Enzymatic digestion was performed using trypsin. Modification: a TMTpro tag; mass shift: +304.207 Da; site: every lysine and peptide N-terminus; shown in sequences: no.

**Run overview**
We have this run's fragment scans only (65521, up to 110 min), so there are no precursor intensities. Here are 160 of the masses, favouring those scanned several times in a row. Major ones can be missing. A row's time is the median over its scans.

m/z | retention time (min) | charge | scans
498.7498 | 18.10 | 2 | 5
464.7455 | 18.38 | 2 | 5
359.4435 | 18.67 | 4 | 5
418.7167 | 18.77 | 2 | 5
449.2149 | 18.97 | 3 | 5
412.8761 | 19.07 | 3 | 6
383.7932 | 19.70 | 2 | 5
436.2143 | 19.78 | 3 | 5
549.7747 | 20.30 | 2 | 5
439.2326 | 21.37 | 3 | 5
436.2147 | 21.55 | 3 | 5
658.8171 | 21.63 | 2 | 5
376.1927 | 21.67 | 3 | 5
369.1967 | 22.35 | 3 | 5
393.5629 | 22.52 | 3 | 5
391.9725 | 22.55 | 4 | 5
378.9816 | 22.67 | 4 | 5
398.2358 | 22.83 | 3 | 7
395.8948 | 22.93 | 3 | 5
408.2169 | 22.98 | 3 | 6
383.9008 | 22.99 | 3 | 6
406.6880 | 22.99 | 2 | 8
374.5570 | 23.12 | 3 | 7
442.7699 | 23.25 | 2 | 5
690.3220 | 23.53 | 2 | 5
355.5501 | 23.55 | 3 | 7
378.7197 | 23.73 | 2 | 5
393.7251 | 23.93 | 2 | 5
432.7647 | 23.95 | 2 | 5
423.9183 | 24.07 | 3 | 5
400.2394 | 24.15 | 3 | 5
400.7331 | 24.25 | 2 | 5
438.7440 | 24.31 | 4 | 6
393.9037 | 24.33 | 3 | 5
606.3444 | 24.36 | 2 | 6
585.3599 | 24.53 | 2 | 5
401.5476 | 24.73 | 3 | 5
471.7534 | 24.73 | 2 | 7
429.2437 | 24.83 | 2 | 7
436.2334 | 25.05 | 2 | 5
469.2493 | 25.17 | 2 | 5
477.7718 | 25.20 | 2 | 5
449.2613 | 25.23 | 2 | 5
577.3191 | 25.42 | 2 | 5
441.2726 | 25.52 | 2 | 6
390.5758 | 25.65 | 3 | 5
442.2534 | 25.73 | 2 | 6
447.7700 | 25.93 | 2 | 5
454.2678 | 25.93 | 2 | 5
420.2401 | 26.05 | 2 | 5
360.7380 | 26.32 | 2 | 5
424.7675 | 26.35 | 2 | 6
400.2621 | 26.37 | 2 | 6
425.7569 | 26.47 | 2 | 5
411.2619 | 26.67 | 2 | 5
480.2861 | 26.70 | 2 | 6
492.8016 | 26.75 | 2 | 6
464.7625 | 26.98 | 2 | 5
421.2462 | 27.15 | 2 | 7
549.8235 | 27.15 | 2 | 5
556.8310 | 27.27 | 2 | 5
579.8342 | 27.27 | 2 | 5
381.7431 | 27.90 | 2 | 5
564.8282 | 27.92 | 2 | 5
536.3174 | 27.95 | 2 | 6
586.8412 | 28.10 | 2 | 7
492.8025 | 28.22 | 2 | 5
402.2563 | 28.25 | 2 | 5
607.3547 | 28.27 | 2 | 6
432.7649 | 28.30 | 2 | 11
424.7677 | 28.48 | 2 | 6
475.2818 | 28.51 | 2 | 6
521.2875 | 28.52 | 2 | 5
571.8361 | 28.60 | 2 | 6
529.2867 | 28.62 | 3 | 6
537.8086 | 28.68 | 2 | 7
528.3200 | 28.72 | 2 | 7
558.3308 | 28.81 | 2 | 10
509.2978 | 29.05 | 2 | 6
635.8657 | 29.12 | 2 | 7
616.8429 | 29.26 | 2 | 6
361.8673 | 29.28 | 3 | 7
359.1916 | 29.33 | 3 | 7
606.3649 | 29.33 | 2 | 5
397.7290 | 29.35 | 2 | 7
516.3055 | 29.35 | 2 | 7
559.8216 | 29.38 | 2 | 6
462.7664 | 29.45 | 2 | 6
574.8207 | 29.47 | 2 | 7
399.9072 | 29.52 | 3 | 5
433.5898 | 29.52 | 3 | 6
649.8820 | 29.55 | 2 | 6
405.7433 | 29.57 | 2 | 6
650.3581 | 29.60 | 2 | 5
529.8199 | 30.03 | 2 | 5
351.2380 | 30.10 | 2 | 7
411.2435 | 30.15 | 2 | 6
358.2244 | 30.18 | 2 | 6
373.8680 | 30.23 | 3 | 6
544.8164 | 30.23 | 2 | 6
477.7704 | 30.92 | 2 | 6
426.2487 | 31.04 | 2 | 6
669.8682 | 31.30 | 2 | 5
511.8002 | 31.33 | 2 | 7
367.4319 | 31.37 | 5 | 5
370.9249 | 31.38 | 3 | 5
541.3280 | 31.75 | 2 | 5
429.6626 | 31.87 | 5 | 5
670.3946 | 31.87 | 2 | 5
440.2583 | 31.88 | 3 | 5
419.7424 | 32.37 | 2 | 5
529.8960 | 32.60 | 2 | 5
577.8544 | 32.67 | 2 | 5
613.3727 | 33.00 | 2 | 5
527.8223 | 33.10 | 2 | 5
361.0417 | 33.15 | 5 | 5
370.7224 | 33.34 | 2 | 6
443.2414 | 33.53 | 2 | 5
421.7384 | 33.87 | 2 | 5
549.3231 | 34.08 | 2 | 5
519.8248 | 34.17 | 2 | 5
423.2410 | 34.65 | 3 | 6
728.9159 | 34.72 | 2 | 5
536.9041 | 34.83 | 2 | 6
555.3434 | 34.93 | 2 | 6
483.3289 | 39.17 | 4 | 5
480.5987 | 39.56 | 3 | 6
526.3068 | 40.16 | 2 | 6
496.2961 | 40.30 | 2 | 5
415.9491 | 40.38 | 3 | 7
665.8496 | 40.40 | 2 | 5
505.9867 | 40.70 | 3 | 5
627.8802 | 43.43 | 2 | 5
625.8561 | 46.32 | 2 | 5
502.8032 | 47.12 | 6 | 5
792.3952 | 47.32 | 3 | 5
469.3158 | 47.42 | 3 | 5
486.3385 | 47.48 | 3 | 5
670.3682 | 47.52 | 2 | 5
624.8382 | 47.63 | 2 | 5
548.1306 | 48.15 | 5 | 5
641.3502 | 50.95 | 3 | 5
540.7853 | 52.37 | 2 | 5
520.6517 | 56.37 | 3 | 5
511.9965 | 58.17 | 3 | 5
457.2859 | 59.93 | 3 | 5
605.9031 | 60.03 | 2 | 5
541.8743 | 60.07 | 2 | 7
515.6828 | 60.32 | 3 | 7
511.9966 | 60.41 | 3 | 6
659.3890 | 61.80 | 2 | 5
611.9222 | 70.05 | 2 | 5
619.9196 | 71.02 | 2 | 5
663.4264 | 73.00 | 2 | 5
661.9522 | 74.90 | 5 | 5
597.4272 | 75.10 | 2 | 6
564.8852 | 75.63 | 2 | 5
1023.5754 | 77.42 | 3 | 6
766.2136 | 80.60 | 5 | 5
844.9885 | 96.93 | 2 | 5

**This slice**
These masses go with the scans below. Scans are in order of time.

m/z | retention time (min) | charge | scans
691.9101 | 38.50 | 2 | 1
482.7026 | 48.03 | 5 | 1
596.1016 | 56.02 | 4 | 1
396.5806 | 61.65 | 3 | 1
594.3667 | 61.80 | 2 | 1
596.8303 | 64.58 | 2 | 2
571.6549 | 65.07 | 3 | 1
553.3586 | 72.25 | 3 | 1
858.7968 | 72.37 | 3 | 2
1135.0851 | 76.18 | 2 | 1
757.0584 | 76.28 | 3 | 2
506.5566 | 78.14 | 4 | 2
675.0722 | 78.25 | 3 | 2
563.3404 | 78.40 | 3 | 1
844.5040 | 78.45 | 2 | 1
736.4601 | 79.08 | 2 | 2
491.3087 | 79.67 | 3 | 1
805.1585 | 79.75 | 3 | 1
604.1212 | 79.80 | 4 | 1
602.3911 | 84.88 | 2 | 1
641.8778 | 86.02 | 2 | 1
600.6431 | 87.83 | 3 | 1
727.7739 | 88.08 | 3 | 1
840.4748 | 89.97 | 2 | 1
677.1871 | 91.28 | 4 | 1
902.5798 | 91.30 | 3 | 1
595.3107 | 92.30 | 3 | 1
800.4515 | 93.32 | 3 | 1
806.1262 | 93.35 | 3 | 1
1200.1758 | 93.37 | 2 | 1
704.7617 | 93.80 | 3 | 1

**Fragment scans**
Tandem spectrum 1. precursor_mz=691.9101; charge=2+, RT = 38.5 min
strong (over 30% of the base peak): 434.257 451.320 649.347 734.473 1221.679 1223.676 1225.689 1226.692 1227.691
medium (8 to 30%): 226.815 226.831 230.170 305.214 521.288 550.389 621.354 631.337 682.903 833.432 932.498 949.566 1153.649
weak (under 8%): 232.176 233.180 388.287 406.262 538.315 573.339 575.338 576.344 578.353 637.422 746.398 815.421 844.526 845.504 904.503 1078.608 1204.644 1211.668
Peak labels: 451.320: y1; 550.389: y2; 637.422: y3; 734.473: y4; 949.566: y6; 434.257: b1; 521.288: b2; 649.347: b3; 746.398: b4; 833.432: b5; 932.498: b6; 844.526: y5-H2O; 845.504: y5-NH3; 631.337: b3-H2O; 815.421: b5-H2O; 406.262: a1; 621.354: a3; 904.503: a6; 682.903: precursor-H2O 2+; 305.214: whole tag
Peptide matches:
1) ESQPSVK, probability 99%

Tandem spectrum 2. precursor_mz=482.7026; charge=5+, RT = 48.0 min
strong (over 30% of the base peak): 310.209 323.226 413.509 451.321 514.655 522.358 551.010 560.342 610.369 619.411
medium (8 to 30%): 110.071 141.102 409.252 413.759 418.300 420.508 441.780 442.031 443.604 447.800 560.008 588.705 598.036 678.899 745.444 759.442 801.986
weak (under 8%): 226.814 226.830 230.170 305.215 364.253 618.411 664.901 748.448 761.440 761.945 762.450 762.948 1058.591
Peak labels: none made
Peptide matches: no peptide assigned

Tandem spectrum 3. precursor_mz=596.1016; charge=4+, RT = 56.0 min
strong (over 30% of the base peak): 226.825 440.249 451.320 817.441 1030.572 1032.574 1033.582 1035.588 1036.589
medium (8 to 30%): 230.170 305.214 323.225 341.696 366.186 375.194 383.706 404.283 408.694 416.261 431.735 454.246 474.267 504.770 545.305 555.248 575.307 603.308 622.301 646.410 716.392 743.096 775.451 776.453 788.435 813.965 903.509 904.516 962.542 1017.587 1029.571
Peak labels: none made
Peptide matches: no confident match

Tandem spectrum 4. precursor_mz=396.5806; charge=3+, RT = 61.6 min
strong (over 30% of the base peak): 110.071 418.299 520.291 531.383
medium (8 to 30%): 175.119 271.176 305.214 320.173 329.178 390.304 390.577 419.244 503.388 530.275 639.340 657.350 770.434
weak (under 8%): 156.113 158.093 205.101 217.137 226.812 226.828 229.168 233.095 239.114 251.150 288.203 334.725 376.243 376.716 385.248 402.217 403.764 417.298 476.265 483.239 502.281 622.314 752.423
Peak labels: 175.119: y1; 288.203: y2; 419.244: y3; 520.291: y4; 657.350: y5; 329.178: y5 2+; 770.434: y6; 418.299: b1; 531.383: b2; 334.725: b3 2+; 385.248: b4 2+; 158.093: y1-NH3; 271.176: y2-NH3; 402.217: y3-NH3; 502.281: y4-H2O; 639.340: y5-H2O; 320.173: y5-H2O 2+; 752.423: y6-H2O; 376.716: y6-H2O 2+; 376.243: b4-H2O 2+; 390.304: a1; 503.388: a2; 390.577: precursor-H2O 3+; 205.101: internal TM-CO; 233.095: internal TM; 239.114: internal HT; 251.150: internal LH; 483.239: internal LHTM; 110.071: imm H; 305.214: whole tag
Peptide matches:
1) LLHTMLR, probability 99%

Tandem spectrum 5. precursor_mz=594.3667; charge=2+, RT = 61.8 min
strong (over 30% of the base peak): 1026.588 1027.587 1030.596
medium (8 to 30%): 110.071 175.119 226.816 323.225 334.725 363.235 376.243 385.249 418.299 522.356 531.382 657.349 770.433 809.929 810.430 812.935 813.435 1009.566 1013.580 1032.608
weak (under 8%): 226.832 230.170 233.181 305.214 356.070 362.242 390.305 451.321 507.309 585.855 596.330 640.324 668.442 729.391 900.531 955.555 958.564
Same neutral mass as scan 4, at another charge and at about the same time. Recurring here: that scan's b1, b2, b4 2+, y1, y5 and y6.
Peak labels: 175.119: y1; 657.349: y5; 770.433: y6; 418.299: b1; 531.382: b2; 668.442: b3; 385.249: b4 2+; 900.531: b5; 507.309: b6 2+; 640.324: y5-NH3; 376.243: b4-H2O 2+; 390.305: a1; 585.855: precursor-NH3 2+; 110.071: imm H; 305.214: whole tag
Peptide matches:
1) LLHTMLR, probability 99%

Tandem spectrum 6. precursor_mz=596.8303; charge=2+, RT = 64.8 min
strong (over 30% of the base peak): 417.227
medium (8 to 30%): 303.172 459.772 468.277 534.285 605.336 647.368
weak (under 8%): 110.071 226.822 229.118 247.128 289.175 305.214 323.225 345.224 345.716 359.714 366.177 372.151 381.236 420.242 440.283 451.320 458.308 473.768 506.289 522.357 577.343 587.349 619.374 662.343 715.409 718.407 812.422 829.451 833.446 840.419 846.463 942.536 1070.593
Peak labels: 247.128: y2; 468.277: b1; 605.336: b2; 833.446: b4; 417.227: b4 2+; 473.768: b5 2+; 229.118: y2-H2O; 440.283: a1; 577.343: a2; 366.177: internal HLD; 110.071: imm H; 305.214: whole tag
Peptide matches:
1) YHLDIVE, probability 95%

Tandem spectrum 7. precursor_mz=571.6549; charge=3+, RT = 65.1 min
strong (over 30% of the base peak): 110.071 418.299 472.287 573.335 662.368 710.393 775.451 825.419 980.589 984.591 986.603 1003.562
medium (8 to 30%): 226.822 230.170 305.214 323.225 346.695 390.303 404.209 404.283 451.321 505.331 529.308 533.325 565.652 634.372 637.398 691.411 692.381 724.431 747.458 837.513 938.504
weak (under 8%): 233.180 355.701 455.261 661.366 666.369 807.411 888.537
Peak labels: 472.287: y4; 573.335: y5; 710.393: y6; 355.701: y6 2+; 825.419: y7; 938.504: y8; 404.283: b1; 533.325: b2; 662.368: b3; 775.451: b4; 888.537: b5; 1003.562: b6; 455.261: y4-NH3; 692.381: y6-H2O; 346.695: y6-H2O 2+; 807.411: y7-H2O; 404.209: y7-H2O 2+; 505.331: a2; 634.372: a3; 747.458: a4; 565.652: precursor-H2O 3+; 110.071: imm H; 305.214: whole tag
Peptide matches:
1) VEEIIDHTPTVR, probability 99%

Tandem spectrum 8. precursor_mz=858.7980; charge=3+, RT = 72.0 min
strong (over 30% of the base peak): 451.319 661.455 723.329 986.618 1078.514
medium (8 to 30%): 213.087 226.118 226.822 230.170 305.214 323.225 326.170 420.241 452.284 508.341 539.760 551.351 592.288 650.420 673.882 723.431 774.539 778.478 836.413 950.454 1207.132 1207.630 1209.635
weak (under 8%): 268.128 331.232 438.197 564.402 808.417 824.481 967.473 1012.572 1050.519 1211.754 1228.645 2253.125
Peak labels: 451.319: y1; 564.402: y2; 661.455: y3; 331.232: y3 2+; 774.539: y4; 986.618: y6; 420.241: b1; 592.288: b3; 723.329: b4; 836.413: b5; 950.454: b6; 1078.514: b7; 808.417: a5; 1050.519: a7; 213.087: internal PD; 226.118: internal QP; 326.170: internal PDI; 438.197: internal PQPD; 305.214: whole tag
Peptide matches:
1) N[Deamidated]GDMLNQPSTPQPDIPLK, probability 99%

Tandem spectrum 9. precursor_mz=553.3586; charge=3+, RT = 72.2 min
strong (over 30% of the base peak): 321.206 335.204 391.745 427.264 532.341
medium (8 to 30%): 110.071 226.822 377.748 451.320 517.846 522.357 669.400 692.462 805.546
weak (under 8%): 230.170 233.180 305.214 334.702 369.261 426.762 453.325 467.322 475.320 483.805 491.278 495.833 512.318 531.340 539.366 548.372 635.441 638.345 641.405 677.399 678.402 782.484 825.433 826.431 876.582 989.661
Peak labels: 451.320: y1; 522.357: y2; 635.441: y3; 692.462: y4; 805.546: y5; 876.582: y6; 989.661: y7; 475.320: b2; 532.341: b3; 669.400: b4; 335.204: b4 2+; 782.484: b5; 391.745: b5 2+; 427.264: b6 2+; 483.805: b7 2+; 512.318: b8 2+; 641.405: a4; 110.071: imm H; 305.214: whole tag
Peptide matches:
1) GLGHLALGLAK, probability 99%

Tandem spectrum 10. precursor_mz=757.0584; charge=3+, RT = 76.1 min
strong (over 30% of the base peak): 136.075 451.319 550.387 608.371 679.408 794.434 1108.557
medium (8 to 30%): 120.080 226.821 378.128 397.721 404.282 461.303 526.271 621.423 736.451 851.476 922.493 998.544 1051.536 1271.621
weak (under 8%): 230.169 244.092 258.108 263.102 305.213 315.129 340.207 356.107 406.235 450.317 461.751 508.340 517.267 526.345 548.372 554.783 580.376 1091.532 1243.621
Peak labels: 451.319: y1; 550.387: y2; 621.423: y3; 736.451: y4; 851.476: y5; 998.544: y6; 404.282: b1; 461.303: b2; 608.371: b3; 679.408: b4; 794.434: b5; 922.493: b6; 1051.536: b7; 1108.557: b8; 1271.621: b9; 1091.532: b8-NH3; 580.376: a3; 1243.621: a9; 244.092: internal DQ; 258.108: internal QE; 263.102: internal FD; 315.129: internal ADQ; 378.128: internal FDD; 120.080: imm F; 136.075: imm Y; 305.213: whole tag
Peptide matches:
1) VGFADQEGYFDDAVK, probability 99%

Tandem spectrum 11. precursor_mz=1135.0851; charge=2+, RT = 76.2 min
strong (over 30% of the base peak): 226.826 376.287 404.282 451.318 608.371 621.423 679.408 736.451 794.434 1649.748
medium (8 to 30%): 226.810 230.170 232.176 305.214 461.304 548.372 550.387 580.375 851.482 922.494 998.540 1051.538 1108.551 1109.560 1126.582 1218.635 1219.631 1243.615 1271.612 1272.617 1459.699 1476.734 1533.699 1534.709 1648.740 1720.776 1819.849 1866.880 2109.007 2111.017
The same neutral mass as scan 10, in a different charge state and at about the same time. Recurring here: that scan's b8, b9, y1, y2, y3, y4, y5 and y6.
Peak labels: 451.318: y1; 550.387: y2; 621.423: y3; 736.451: y4; 851.482: y5; 998.540: y6; 1218.635: y8; 404.282: b1; 461.304: b2; 608.371: b3; 679.408: b4; 794.434: b5; 922.494: b6; 1051.538: b7; 1108.551: b8; 1271.612: b9; 1533.699: b11; 1648.740: b12; 376.287: a1; 580.375: a3; 305.214: whole tag; 1109.560: b8 isotope; 1272.617: b9 isotope; 1534.709: b11 isotope
Peptide matches:
1) VGFADQEGYFDDAVK, probability 99%

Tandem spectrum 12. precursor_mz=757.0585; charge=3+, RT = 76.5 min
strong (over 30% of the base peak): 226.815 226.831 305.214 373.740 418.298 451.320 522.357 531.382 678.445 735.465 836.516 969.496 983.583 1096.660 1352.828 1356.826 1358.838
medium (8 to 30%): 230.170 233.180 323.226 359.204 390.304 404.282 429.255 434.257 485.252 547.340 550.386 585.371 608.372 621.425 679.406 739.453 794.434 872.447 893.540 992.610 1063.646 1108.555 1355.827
The same precursor as scan 10 and at about the same time. The peaks in common include scan 10's b1, b3, b4, b5, b8, y1, y2 and y3.
Peak labels: 451.320: y1; 550.386: y2; 621.425: y3; 404.282: b1; 608.372: b3; 679.406: b4; 794.434: b5; 1108.555: b8; 305.214: whole tag
Peptide matches:
1) VGFADQEGYFDDAVK, probability 99%
Another precursor seems to contribute: LIFTGGVAK, charge 2, m/z 757.48; its peaks: 522.357: y2; 531.382: b2; 678.445: b3; 735.465: y5; 836.516: b5; 893.540: b6; 983.583: y7; 992.610: b7; 1063.646: b8; 1096.660: y8

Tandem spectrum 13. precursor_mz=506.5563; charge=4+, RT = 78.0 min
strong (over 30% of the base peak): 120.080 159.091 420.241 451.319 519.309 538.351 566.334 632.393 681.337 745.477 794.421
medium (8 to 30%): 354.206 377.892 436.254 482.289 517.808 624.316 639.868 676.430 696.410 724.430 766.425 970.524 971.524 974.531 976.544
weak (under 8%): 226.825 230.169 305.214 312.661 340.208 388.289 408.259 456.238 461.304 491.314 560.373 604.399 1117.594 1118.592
Peak labels: 451.319: y1; 676.430: y3; 482.289: y5 2+; 517.808: y6 2+; 566.334: y7 2+; 377.892: y7 3+; 639.868: y8 2+; 696.410: y9 2+; 420.241: b1; 519.309: b2; 632.393: b3; 745.477: b4; 408.259: y4-NH3 2+; 491.314: a2; 604.399: a3; 456.238: internal PAMR; 120.080: imm F; 305.214: whole tag
Peptide matches:
1) DVILFPAMRPQK, probability 99%
Another precursor seems to contribute: MMGGLWSK, charge 3, m/z 506.62; its peaks: 538.351: y2; 624.316: b3; 681.337: b4; 724.430: y3; 794.421: b5

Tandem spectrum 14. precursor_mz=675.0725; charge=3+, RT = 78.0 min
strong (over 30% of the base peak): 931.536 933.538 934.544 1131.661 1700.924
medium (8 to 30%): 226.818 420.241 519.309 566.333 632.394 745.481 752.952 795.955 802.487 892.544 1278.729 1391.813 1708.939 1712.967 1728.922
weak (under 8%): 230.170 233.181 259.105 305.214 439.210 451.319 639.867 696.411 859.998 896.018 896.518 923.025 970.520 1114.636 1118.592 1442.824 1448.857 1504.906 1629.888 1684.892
Same neutral mass as scan 13, in a different charge state and at about the same time. Shared peaks include that scan's b1, b2, b3, b4, y1, y7 2+, y8 2+ and y9 2+.
Peak labels: 451.319: y1; 1131.661: y7; 566.333: y7 2+; 1278.729: y8; 639.867: y8 2+; 1391.813: y9; 696.411: y9 2+; 1504.906: y10; 752.952: y10 2+; 802.487: y11 2+; 420.241: b1; 519.309: b2; 632.394: b3; 745.481: b4; 892.544: b5; 1114.636: y7-NH3; 305.214: whole tag
Peptide matches:
1) DVILFPAMRPQK, probability 99%

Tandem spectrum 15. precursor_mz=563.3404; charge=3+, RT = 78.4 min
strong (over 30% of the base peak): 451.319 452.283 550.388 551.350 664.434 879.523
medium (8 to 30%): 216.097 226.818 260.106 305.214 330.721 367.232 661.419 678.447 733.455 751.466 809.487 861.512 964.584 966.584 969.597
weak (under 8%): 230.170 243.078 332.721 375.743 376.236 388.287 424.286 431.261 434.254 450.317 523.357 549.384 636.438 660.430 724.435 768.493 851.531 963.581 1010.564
Peak labels: 451.319: y1; 550.388: y2; 678.447: y3; 809.487: y4; 452.283: b1; 551.350: b2; 664.434: b3; 751.466: b4; 879.523: b5; 1010.564: b6; 661.419: y3-NH3; 733.455: b4-H2O; 861.512: b5-H2O; 424.286: a1; 523.357: a2; 636.438: a3; 851.531: a5; 216.097: internal SQ; 260.106: internal QM; 305.214: whole tag
Peptide matches:
1) FVLSQMQVK, probability 99%

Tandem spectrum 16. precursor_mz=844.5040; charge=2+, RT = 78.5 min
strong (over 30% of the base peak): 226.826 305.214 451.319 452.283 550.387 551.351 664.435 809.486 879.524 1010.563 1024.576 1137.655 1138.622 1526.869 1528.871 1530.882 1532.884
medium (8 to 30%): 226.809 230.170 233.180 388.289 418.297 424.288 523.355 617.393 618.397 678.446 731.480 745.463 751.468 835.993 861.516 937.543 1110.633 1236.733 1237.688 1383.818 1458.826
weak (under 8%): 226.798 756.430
The same neutral mass as scan 15, at another charge and at about the same time. The peaks in common include scan 15's b3, b4, b5, b6, y1, y2, y3 and y4.
Peak labels: 451.319: y1; 550.387: y2; 678.446: y3; 809.486: y4; 937.543: y5; 1024.576: y6; 1137.655: y7; 1236.733: y8; 452.283: b1; 551.351: b2; 664.435: b3; 751.468: b4; 879.524: b5; 1010.563: b6; 1138.622: b7; 1237.688: b8; 861.516: b5-H2O; 424.288: a1; 523.355: a2; 1110.633: a7; 835.993: precursor-NH3 2+; 305.214: whole tag
Peptide matches:
1) FVLSQMQVK, probability 99%

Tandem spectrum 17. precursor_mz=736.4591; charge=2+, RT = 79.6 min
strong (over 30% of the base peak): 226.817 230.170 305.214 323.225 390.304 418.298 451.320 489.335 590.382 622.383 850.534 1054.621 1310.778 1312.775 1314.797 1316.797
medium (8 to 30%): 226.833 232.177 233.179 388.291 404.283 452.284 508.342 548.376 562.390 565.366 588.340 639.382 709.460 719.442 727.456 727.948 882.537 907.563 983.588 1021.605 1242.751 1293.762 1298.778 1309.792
Peak labels: 451.320: y1; 565.366: y2; 622.383: y3; 882.537: y5; 983.588: y6; 1054.621: y7; 418.298: b1; 489.335: b2; 590.382: b3; 850.534: b5; 907.563: b6; 1021.605: b7; 719.442: b4-H2O; 390.304: a1; 562.390: a3; 727.456: precursor-H2O 2+; 727.948: precursor-NH3 2+; 305.214: whole tag
Peptide matches:
1) LATFLGNK, probability 99%

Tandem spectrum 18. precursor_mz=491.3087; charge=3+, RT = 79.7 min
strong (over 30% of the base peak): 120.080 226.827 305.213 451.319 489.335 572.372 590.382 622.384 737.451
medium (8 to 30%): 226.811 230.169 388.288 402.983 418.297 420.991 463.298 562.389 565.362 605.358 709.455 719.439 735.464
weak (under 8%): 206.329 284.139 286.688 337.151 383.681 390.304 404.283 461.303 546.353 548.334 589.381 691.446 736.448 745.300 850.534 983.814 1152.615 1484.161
The same neutral mass as scan 17, in a different charge state and at about the same time. Recurring here: scan 17's b1, b2, b3, b5, y1, y2 and y3.
Peak labels: 451.319: y1; 565.362: y2; 622.384: y3; 735.464: y4; 418.297: b1; 489.335: b2; 590.382: b3; 737.451: b4; 850.534: b5; 548.334: y2-NH3; 605.358: y3-NH3; 572.372: b3-H2O; 719.439: b4-H2O; 390.304: a1; 562.389: a3; 709.455: a4; 120.080: imm F; 305.213: whole tag
Peptide matches:
1) LATFLGNK, probability 99%

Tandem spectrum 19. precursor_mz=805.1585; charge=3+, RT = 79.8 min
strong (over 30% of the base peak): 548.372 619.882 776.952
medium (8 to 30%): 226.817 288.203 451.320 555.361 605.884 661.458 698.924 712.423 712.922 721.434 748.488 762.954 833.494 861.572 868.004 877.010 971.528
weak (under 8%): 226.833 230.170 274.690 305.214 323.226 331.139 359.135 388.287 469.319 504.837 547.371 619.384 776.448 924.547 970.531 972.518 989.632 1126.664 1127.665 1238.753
Peak labels: 451.320: y1; 548.372: y2; 274.690: y2 2+; 661.458: y3; 748.488: y4; 861.572: y5; 989.632: y6; 469.319: b3 2+; 504.837: b4 2+; 555.361: b5 2+; 1238.753: b6; 619.882: b6 2+; 712.922: b7 2+; 776.952: b8 2+; 833.494: b9 2+; 877.010: b10 2+; 868.004: b10-H2O 2+; 924.547: b11-H2O 2+; 305.214: whole tag
Peptide matches:
1) KLSATEWQISLPK, probability 99%

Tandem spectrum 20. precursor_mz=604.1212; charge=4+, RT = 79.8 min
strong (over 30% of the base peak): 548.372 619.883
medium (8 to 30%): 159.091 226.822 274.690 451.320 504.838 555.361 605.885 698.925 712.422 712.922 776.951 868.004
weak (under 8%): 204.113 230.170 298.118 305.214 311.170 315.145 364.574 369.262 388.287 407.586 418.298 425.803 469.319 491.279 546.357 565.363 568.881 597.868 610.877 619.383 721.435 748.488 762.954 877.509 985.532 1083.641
The same neutral mass as scan 19, at another charge and at about the same time. Shared peaks include scan 19's b5 2+, b6 2+, b7 2+, b8 2+, y1, y2, y2 2+ and y4.
Peak labels: 451.320: y1; 548.372: y2; 274.690: y2 2+; 748.488: y4; 369.262: b1 2+; 425.803: b2 2+; 469.319: b3 2+; 504.838: b4 2+; 555.361: b5 2+; 619.883: b6 2+; 712.922: b7 2+; 776.951: b8 2+; 546.357: b5-H2O 2+; 610.877: b6-H2O 2+; 868.004: b10-H2O 2+; 315.145: internal WQ; 159.091: imm W; 305.214: whole tag
Peptide matches:
1) KLSATEWQISLPK, probability 99%

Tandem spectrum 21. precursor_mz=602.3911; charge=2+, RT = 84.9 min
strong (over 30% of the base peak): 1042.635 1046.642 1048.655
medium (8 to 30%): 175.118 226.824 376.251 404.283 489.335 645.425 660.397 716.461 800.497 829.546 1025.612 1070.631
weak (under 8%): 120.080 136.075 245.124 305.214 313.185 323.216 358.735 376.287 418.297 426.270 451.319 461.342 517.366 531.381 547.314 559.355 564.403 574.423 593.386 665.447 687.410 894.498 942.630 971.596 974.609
Peak labels: 175.118: y1; 559.355: y5; 687.410: y6; 800.497: y7; 404.283: b1; 517.366: b2; 645.425: b3; 716.461: b4; 829.546: b5; 942.630: b6; 245.124: y2-NH3; 376.287: a1; 593.386: precursor-H2O 2+; 313.185: internal LQA; 426.270: internal LQAL; 305.214: whole tag
Peptide matches:
1) VLQALLSR, probability 99%
Another precursor seems to contribute: GQGIYAFVTLK, charge 3, m/z 602.37; its peaks: 451.319: y1; 547.314: b3; 564.403: y2; 660.397: b4; 665.447: y3; 894.498: b6

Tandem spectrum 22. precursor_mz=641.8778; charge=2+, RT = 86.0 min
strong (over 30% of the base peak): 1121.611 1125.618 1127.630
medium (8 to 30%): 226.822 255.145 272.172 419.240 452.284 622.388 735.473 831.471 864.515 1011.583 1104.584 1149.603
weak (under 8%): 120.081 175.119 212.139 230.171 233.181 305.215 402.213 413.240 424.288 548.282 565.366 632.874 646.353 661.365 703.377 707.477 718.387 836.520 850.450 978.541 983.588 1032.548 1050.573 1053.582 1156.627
Peak labels: 175.119: y1; 272.172: y2; 419.240: y3; 548.282: y4; 661.365: y5; 718.387: y6; 831.471: y7; 452.284: b1; 565.366: b2; 622.388: b3; 735.473: b4; 864.515: b5; 1011.583: b6; 255.145: y2-NH3; 402.213: y3-NH3; 424.288: a1; 707.477: a4; 836.520: a5; 983.588: a6; 632.874: precursor-H2O 2+; 413.240: internal LGLE; 120.081: imm F; 305.215: whole tag
Peptide matches:
1) FLGLEFPR, probability 99%

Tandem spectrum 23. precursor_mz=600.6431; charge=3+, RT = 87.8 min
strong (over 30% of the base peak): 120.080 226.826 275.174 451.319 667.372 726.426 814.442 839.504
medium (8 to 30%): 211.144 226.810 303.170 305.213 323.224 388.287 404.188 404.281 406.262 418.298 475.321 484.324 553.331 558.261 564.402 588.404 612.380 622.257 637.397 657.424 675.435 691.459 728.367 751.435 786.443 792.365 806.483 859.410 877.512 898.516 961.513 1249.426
Peak labels: 404.188: y4; 622.257: y6; 792.365: y8; 475.321: b2; 588.404: b3; 675.435: b4; 806.483: b5; 877.512: b6; 558.261: y6-CH4SO; 728.367: y8-CH4SO; 859.410: y9-CH4SO; 657.424: b4-H2O; 305.213: whole tag
Peptide matches:
1) GIISMAMGIAM[Oxidation]GGDR, probability 90%
Another precursor seems to contribute: TFNFFINQPLVR, charge 3, m/z 600.68; its peaks: 484.324: y4; 553.331: b2; 612.380: y5; 667.372: b3; 726.426: y6; 814.442: b4; 839.504: y7; 961.513: b5

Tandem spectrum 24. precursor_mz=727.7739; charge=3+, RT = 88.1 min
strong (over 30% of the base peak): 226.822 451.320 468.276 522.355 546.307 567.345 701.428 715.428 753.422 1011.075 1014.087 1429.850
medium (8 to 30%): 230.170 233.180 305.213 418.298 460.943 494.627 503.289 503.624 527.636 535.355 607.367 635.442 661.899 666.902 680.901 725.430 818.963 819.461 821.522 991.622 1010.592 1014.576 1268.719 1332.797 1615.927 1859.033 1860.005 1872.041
Peak labels: 451.320: y1; 522.355: y2; 635.442: y3; 821.522: y4; 607.367: b5 2+; 680.901: b6 2+; 305.213: whole tag
Peptide matches:
1) MKPFTFWLAK, probability 90%

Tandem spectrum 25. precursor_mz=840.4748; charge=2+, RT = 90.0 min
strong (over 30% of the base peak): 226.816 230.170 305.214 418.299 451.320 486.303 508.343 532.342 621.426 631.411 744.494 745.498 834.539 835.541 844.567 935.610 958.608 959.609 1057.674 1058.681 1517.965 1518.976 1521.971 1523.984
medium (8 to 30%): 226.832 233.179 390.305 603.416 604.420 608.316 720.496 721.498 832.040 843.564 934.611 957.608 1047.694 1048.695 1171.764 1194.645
Peak labels: 486.303: y4; 1194.645: b8; 305.214: whole tag
Peptide matches:
1) AWFTVLGDPLTR, probability 40%
Another precursor seems to contribute: LNVLVNVLGK, charge 2, m/z 839.05; its peaks: 451.320: y1; 508.343: y2; 532.342: b2; 621.426: y3; 631.411: b3; 720.496: y4; 744.494: b4; 834.539: y5; 843.564: b5; 957.608: b6

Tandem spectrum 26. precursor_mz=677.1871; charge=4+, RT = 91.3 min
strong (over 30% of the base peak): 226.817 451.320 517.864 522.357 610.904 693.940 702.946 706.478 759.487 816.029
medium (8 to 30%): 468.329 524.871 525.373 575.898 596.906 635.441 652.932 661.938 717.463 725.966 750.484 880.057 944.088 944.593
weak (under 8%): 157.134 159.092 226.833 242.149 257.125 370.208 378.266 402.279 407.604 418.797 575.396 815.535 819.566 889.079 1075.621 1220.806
Peak labels: 451.320: y1; 522.357: y2; 635.441: y3; 706.478: y4; 819.566: y5; 468.329: b3 2+; 517.864: b4 2+; 1220.806: b5; 610.904: b5 2+; 702.946: b7 2+; 759.487: b8 2+; 816.029: b9 2+; 880.057: b10 2+; 944.088: b11 2+; 693.940: b7-H2O 2+; 750.484: b8-H2O 2+; 242.149: internal LQ; 257.125: internal QQ; 370.208: internal LQQ; 159.092: imm W; 944.593: b11 2+ isotope
Peptide matches:
1) VVKVWPSILQQIAIAK, probability 99%

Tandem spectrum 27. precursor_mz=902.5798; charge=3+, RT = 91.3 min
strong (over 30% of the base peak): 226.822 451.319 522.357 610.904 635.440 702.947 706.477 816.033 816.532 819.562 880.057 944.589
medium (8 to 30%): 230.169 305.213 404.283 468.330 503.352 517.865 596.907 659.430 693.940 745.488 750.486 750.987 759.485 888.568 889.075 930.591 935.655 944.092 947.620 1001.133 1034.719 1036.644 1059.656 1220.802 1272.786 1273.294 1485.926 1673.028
Same neutral mass as scan 26, in a different charge state and at about the same time. Shared peaks include scan 26's b9 2+, b10 2+, b11 2+, y1, y2, y3, y4 and y5.
Peak labels: 451.319: y1; 522.357: y2; 635.440: y3; 706.477: y4; 819.562: y5; 947.620: y6; 1485.926: y11; 404.283: b1; 503.352: b2; 935.655: b3; 468.330: b3 2+; 1034.719: b4; 517.865: b4 2+; 1220.802: b5; 610.904: b5 2+; 659.430: b6 2+; 702.947: b7 2+; 759.485: b8 2+; 816.033: b9 2+; 880.057: b10 2+; 944.092: b11 2+; 930.591: y6-NH3; 693.940: b7-H2O 2+; 750.486: b8-H2O 2+; 305.213: whole tag; 816.532: b9 2+ isotope; 944.589: b11 2+ isotope
Peptide matches:
1) VVKVWPSILQQIAIAK, probability 99%

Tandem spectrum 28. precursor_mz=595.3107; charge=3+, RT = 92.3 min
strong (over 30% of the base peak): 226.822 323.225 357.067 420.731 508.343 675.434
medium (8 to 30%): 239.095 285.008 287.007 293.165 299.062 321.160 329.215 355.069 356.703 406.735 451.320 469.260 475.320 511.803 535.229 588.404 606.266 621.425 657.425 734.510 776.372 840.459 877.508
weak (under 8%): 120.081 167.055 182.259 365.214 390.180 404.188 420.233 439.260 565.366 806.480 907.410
Compared with scan 23, the neutral mass is about 16.00 Da lighter. The peaks in common include that scan's b2, b3, b4, b5, b6 and y4. Shifted by that mass: that scan's y6 to 606.266, y8 to 776.372.
Peak labels: 404.188: y4; 535.229: y5; 606.266: y6; 776.372: y8; 907.410: y9; 475.320: b2; 588.404: b3; 675.434: b4; 806.480: b5; 877.508: b6; 657.425: b4-H2O
Peptide matches:
1) GIISMAMGIAMGGDR, probability 99%

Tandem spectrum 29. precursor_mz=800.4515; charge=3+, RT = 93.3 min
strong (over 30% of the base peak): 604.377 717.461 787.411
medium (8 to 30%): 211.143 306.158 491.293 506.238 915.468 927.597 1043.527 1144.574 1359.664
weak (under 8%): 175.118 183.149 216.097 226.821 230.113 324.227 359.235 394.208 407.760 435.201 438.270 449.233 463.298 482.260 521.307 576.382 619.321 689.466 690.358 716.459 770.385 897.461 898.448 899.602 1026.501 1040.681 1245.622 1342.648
Peak labels: 175.118: y1; 306.158: y2; 435.201: y3; 506.238: y4; 619.321: y5; 690.358: y6; 787.411: y7; 394.208: y7 2+; 915.468: y8; 1043.527: y9; 1144.574: y10; 1245.622: y11; 1359.664: y12; 491.293: b1; 604.377: b2; 717.461: b3; 927.597: b5; 1040.681: b6; 770.385: y7-NH3; 897.461: y8-H2O; 898.448: y8-NH3; 449.233: y8-H2O 2+; 1026.501: y9-NH3; 1342.648: y12-NH3; 463.298: a1; 576.382: a2; 689.466: a3; 899.602: a5; 183.149: internal IP-CO; 211.143: internal IP; 216.097: internal NT; 230.113: internal TQ; 324.227: internal LIP; 438.270: internal PLLN; 482.260: internal PALAE
Peptide matches:
1) WLIPLLNTTQQPALAEMR, probability 99%

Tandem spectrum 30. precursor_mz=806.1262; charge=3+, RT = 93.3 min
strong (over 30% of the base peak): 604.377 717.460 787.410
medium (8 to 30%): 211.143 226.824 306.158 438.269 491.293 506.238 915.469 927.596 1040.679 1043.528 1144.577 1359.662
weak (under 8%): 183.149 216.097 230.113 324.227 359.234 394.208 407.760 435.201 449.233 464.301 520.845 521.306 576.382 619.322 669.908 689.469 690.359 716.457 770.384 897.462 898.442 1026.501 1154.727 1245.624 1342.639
Peak labels: 306.158: y2; 435.201: y3; 506.238: y4; 619.322: y5; 690.359: y6; 787.410: y7; 394.208: y7 2+; 915.469: y8; 1043.528: y9; 1144.577: y10; 1245.624: y11; 1359.662: y12; 491.293: b1; 604.377: b2; 717.460: b3; 770.384: y7-NH3; 897.462: y8-H2O; 898.442: y8-NH3; 449.233: y8-H2O 2+; 1026.501: y9-NH3; 1342.639: y12-NH3; 576.382: a2; 689.469: a3; 216.097: internal NT; 230.113: internal TQ
Peptide matches:
1) WLIP[Oxidation]LLNTTQQPALAEMR isolated at M+1, probability 60%

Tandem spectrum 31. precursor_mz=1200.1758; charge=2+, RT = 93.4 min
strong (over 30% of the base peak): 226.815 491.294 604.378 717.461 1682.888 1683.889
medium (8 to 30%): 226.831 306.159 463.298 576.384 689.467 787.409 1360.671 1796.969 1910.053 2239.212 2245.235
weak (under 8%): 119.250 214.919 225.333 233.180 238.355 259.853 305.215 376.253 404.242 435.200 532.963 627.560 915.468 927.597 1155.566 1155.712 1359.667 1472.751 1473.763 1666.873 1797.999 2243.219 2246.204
Same neutral mass as scan 29, in a different charge state and at about the same time. Recurring here: scan 29's b2, b3, b5, y2, y3, y7, y8 and y12.
Peak labels: 306.159: y2; 435.200: y3; 787.409: y7; 915.468: y8; 1359.667: y12; 1472.751: y13; 1682.888: y15; 491.294: b1; 604.378: b2; 717.461: b3; 927.597: b5; 463.298: a1; 576.384: a2; 689.467: a3; 305.215: whole tag; 1473.763: y13 isotope
Peptide matches:
1) WLIPLLNTTQQPALAEMR, probability 99%

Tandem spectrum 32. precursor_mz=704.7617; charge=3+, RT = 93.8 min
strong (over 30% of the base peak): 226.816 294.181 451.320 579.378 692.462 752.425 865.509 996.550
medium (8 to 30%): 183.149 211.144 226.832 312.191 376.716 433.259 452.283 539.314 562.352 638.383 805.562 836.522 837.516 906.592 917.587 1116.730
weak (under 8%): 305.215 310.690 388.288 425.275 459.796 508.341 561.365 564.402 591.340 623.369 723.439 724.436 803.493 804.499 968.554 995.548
Peak labels: 451.320: y1; 579.378: y2; 692.462: y3; 906.592: y5; 1116.730: y7; 452.283: b1; 539.314: b2; 638.383: b3; 752.425: b4; 865.509: b5; 996.550: b6; 561.365: y2-H2O; 562.352: y2-NH3; 837.516: a5; 968.554: a6; 183.149: internal PL-CO; 211.144: internal PL; 294.181: internal PLT-H2O; 312.191: internal PLT; 425.275: internal PLTL; 305.215: whole tag
Peptide matches:
1) FSVNLMPLTLLQK, probability 99%

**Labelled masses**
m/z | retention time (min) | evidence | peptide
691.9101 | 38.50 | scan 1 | ESQPSVK
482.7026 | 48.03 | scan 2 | unknown
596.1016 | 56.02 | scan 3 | unknown
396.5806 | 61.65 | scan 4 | LLHTMLR
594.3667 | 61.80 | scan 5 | LLHTMLR
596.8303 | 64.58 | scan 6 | YHLDIVE
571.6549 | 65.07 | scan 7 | VEEIIDHTPTVR
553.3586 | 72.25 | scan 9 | GLGHLALGLAK
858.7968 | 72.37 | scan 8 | N[Deamidated]GDMLNQPSTPQPDIPLK
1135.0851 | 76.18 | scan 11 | VGFADQEGYFDDAVK
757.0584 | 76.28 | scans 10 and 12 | VGFADQEGYFDDAVK
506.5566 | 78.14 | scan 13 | DVILFPAMRPQK
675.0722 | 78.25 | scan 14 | DVILFPAMRPQK
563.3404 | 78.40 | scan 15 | FVLSQMQVK
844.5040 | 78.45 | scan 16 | FVLSQMQVK
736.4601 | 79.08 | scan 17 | LATFLGNK
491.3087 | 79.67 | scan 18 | LATFLGNK
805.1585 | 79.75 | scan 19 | KLSATEWQISLPK
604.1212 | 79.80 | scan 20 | KLSATEWQISLPK
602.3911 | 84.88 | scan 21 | VLQALLSR
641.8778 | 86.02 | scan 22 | FLGLEFPR
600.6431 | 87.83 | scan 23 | GIISMAMGIAM[Oxidation]GGDR
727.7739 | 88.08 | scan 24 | MKPFTFWLAK
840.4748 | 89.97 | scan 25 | AWFTVLGDPLTR (only a guess)
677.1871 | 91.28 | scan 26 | VVKVWPSILQQIAIAK
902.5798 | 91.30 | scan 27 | VVKVWPSILQQIAIAK
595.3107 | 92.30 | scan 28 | GIISMAMGIAMGGDR
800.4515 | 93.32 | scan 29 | WLIPLLNTTQQPALAEMR
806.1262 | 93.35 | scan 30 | WLIP[Oxidation]LLNTTQQPALAEMR isolated at M+1 (uncertain)
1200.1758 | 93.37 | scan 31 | WLIPLLNTTQQPALAEMR
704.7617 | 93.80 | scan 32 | FSVNLMPLTLLQK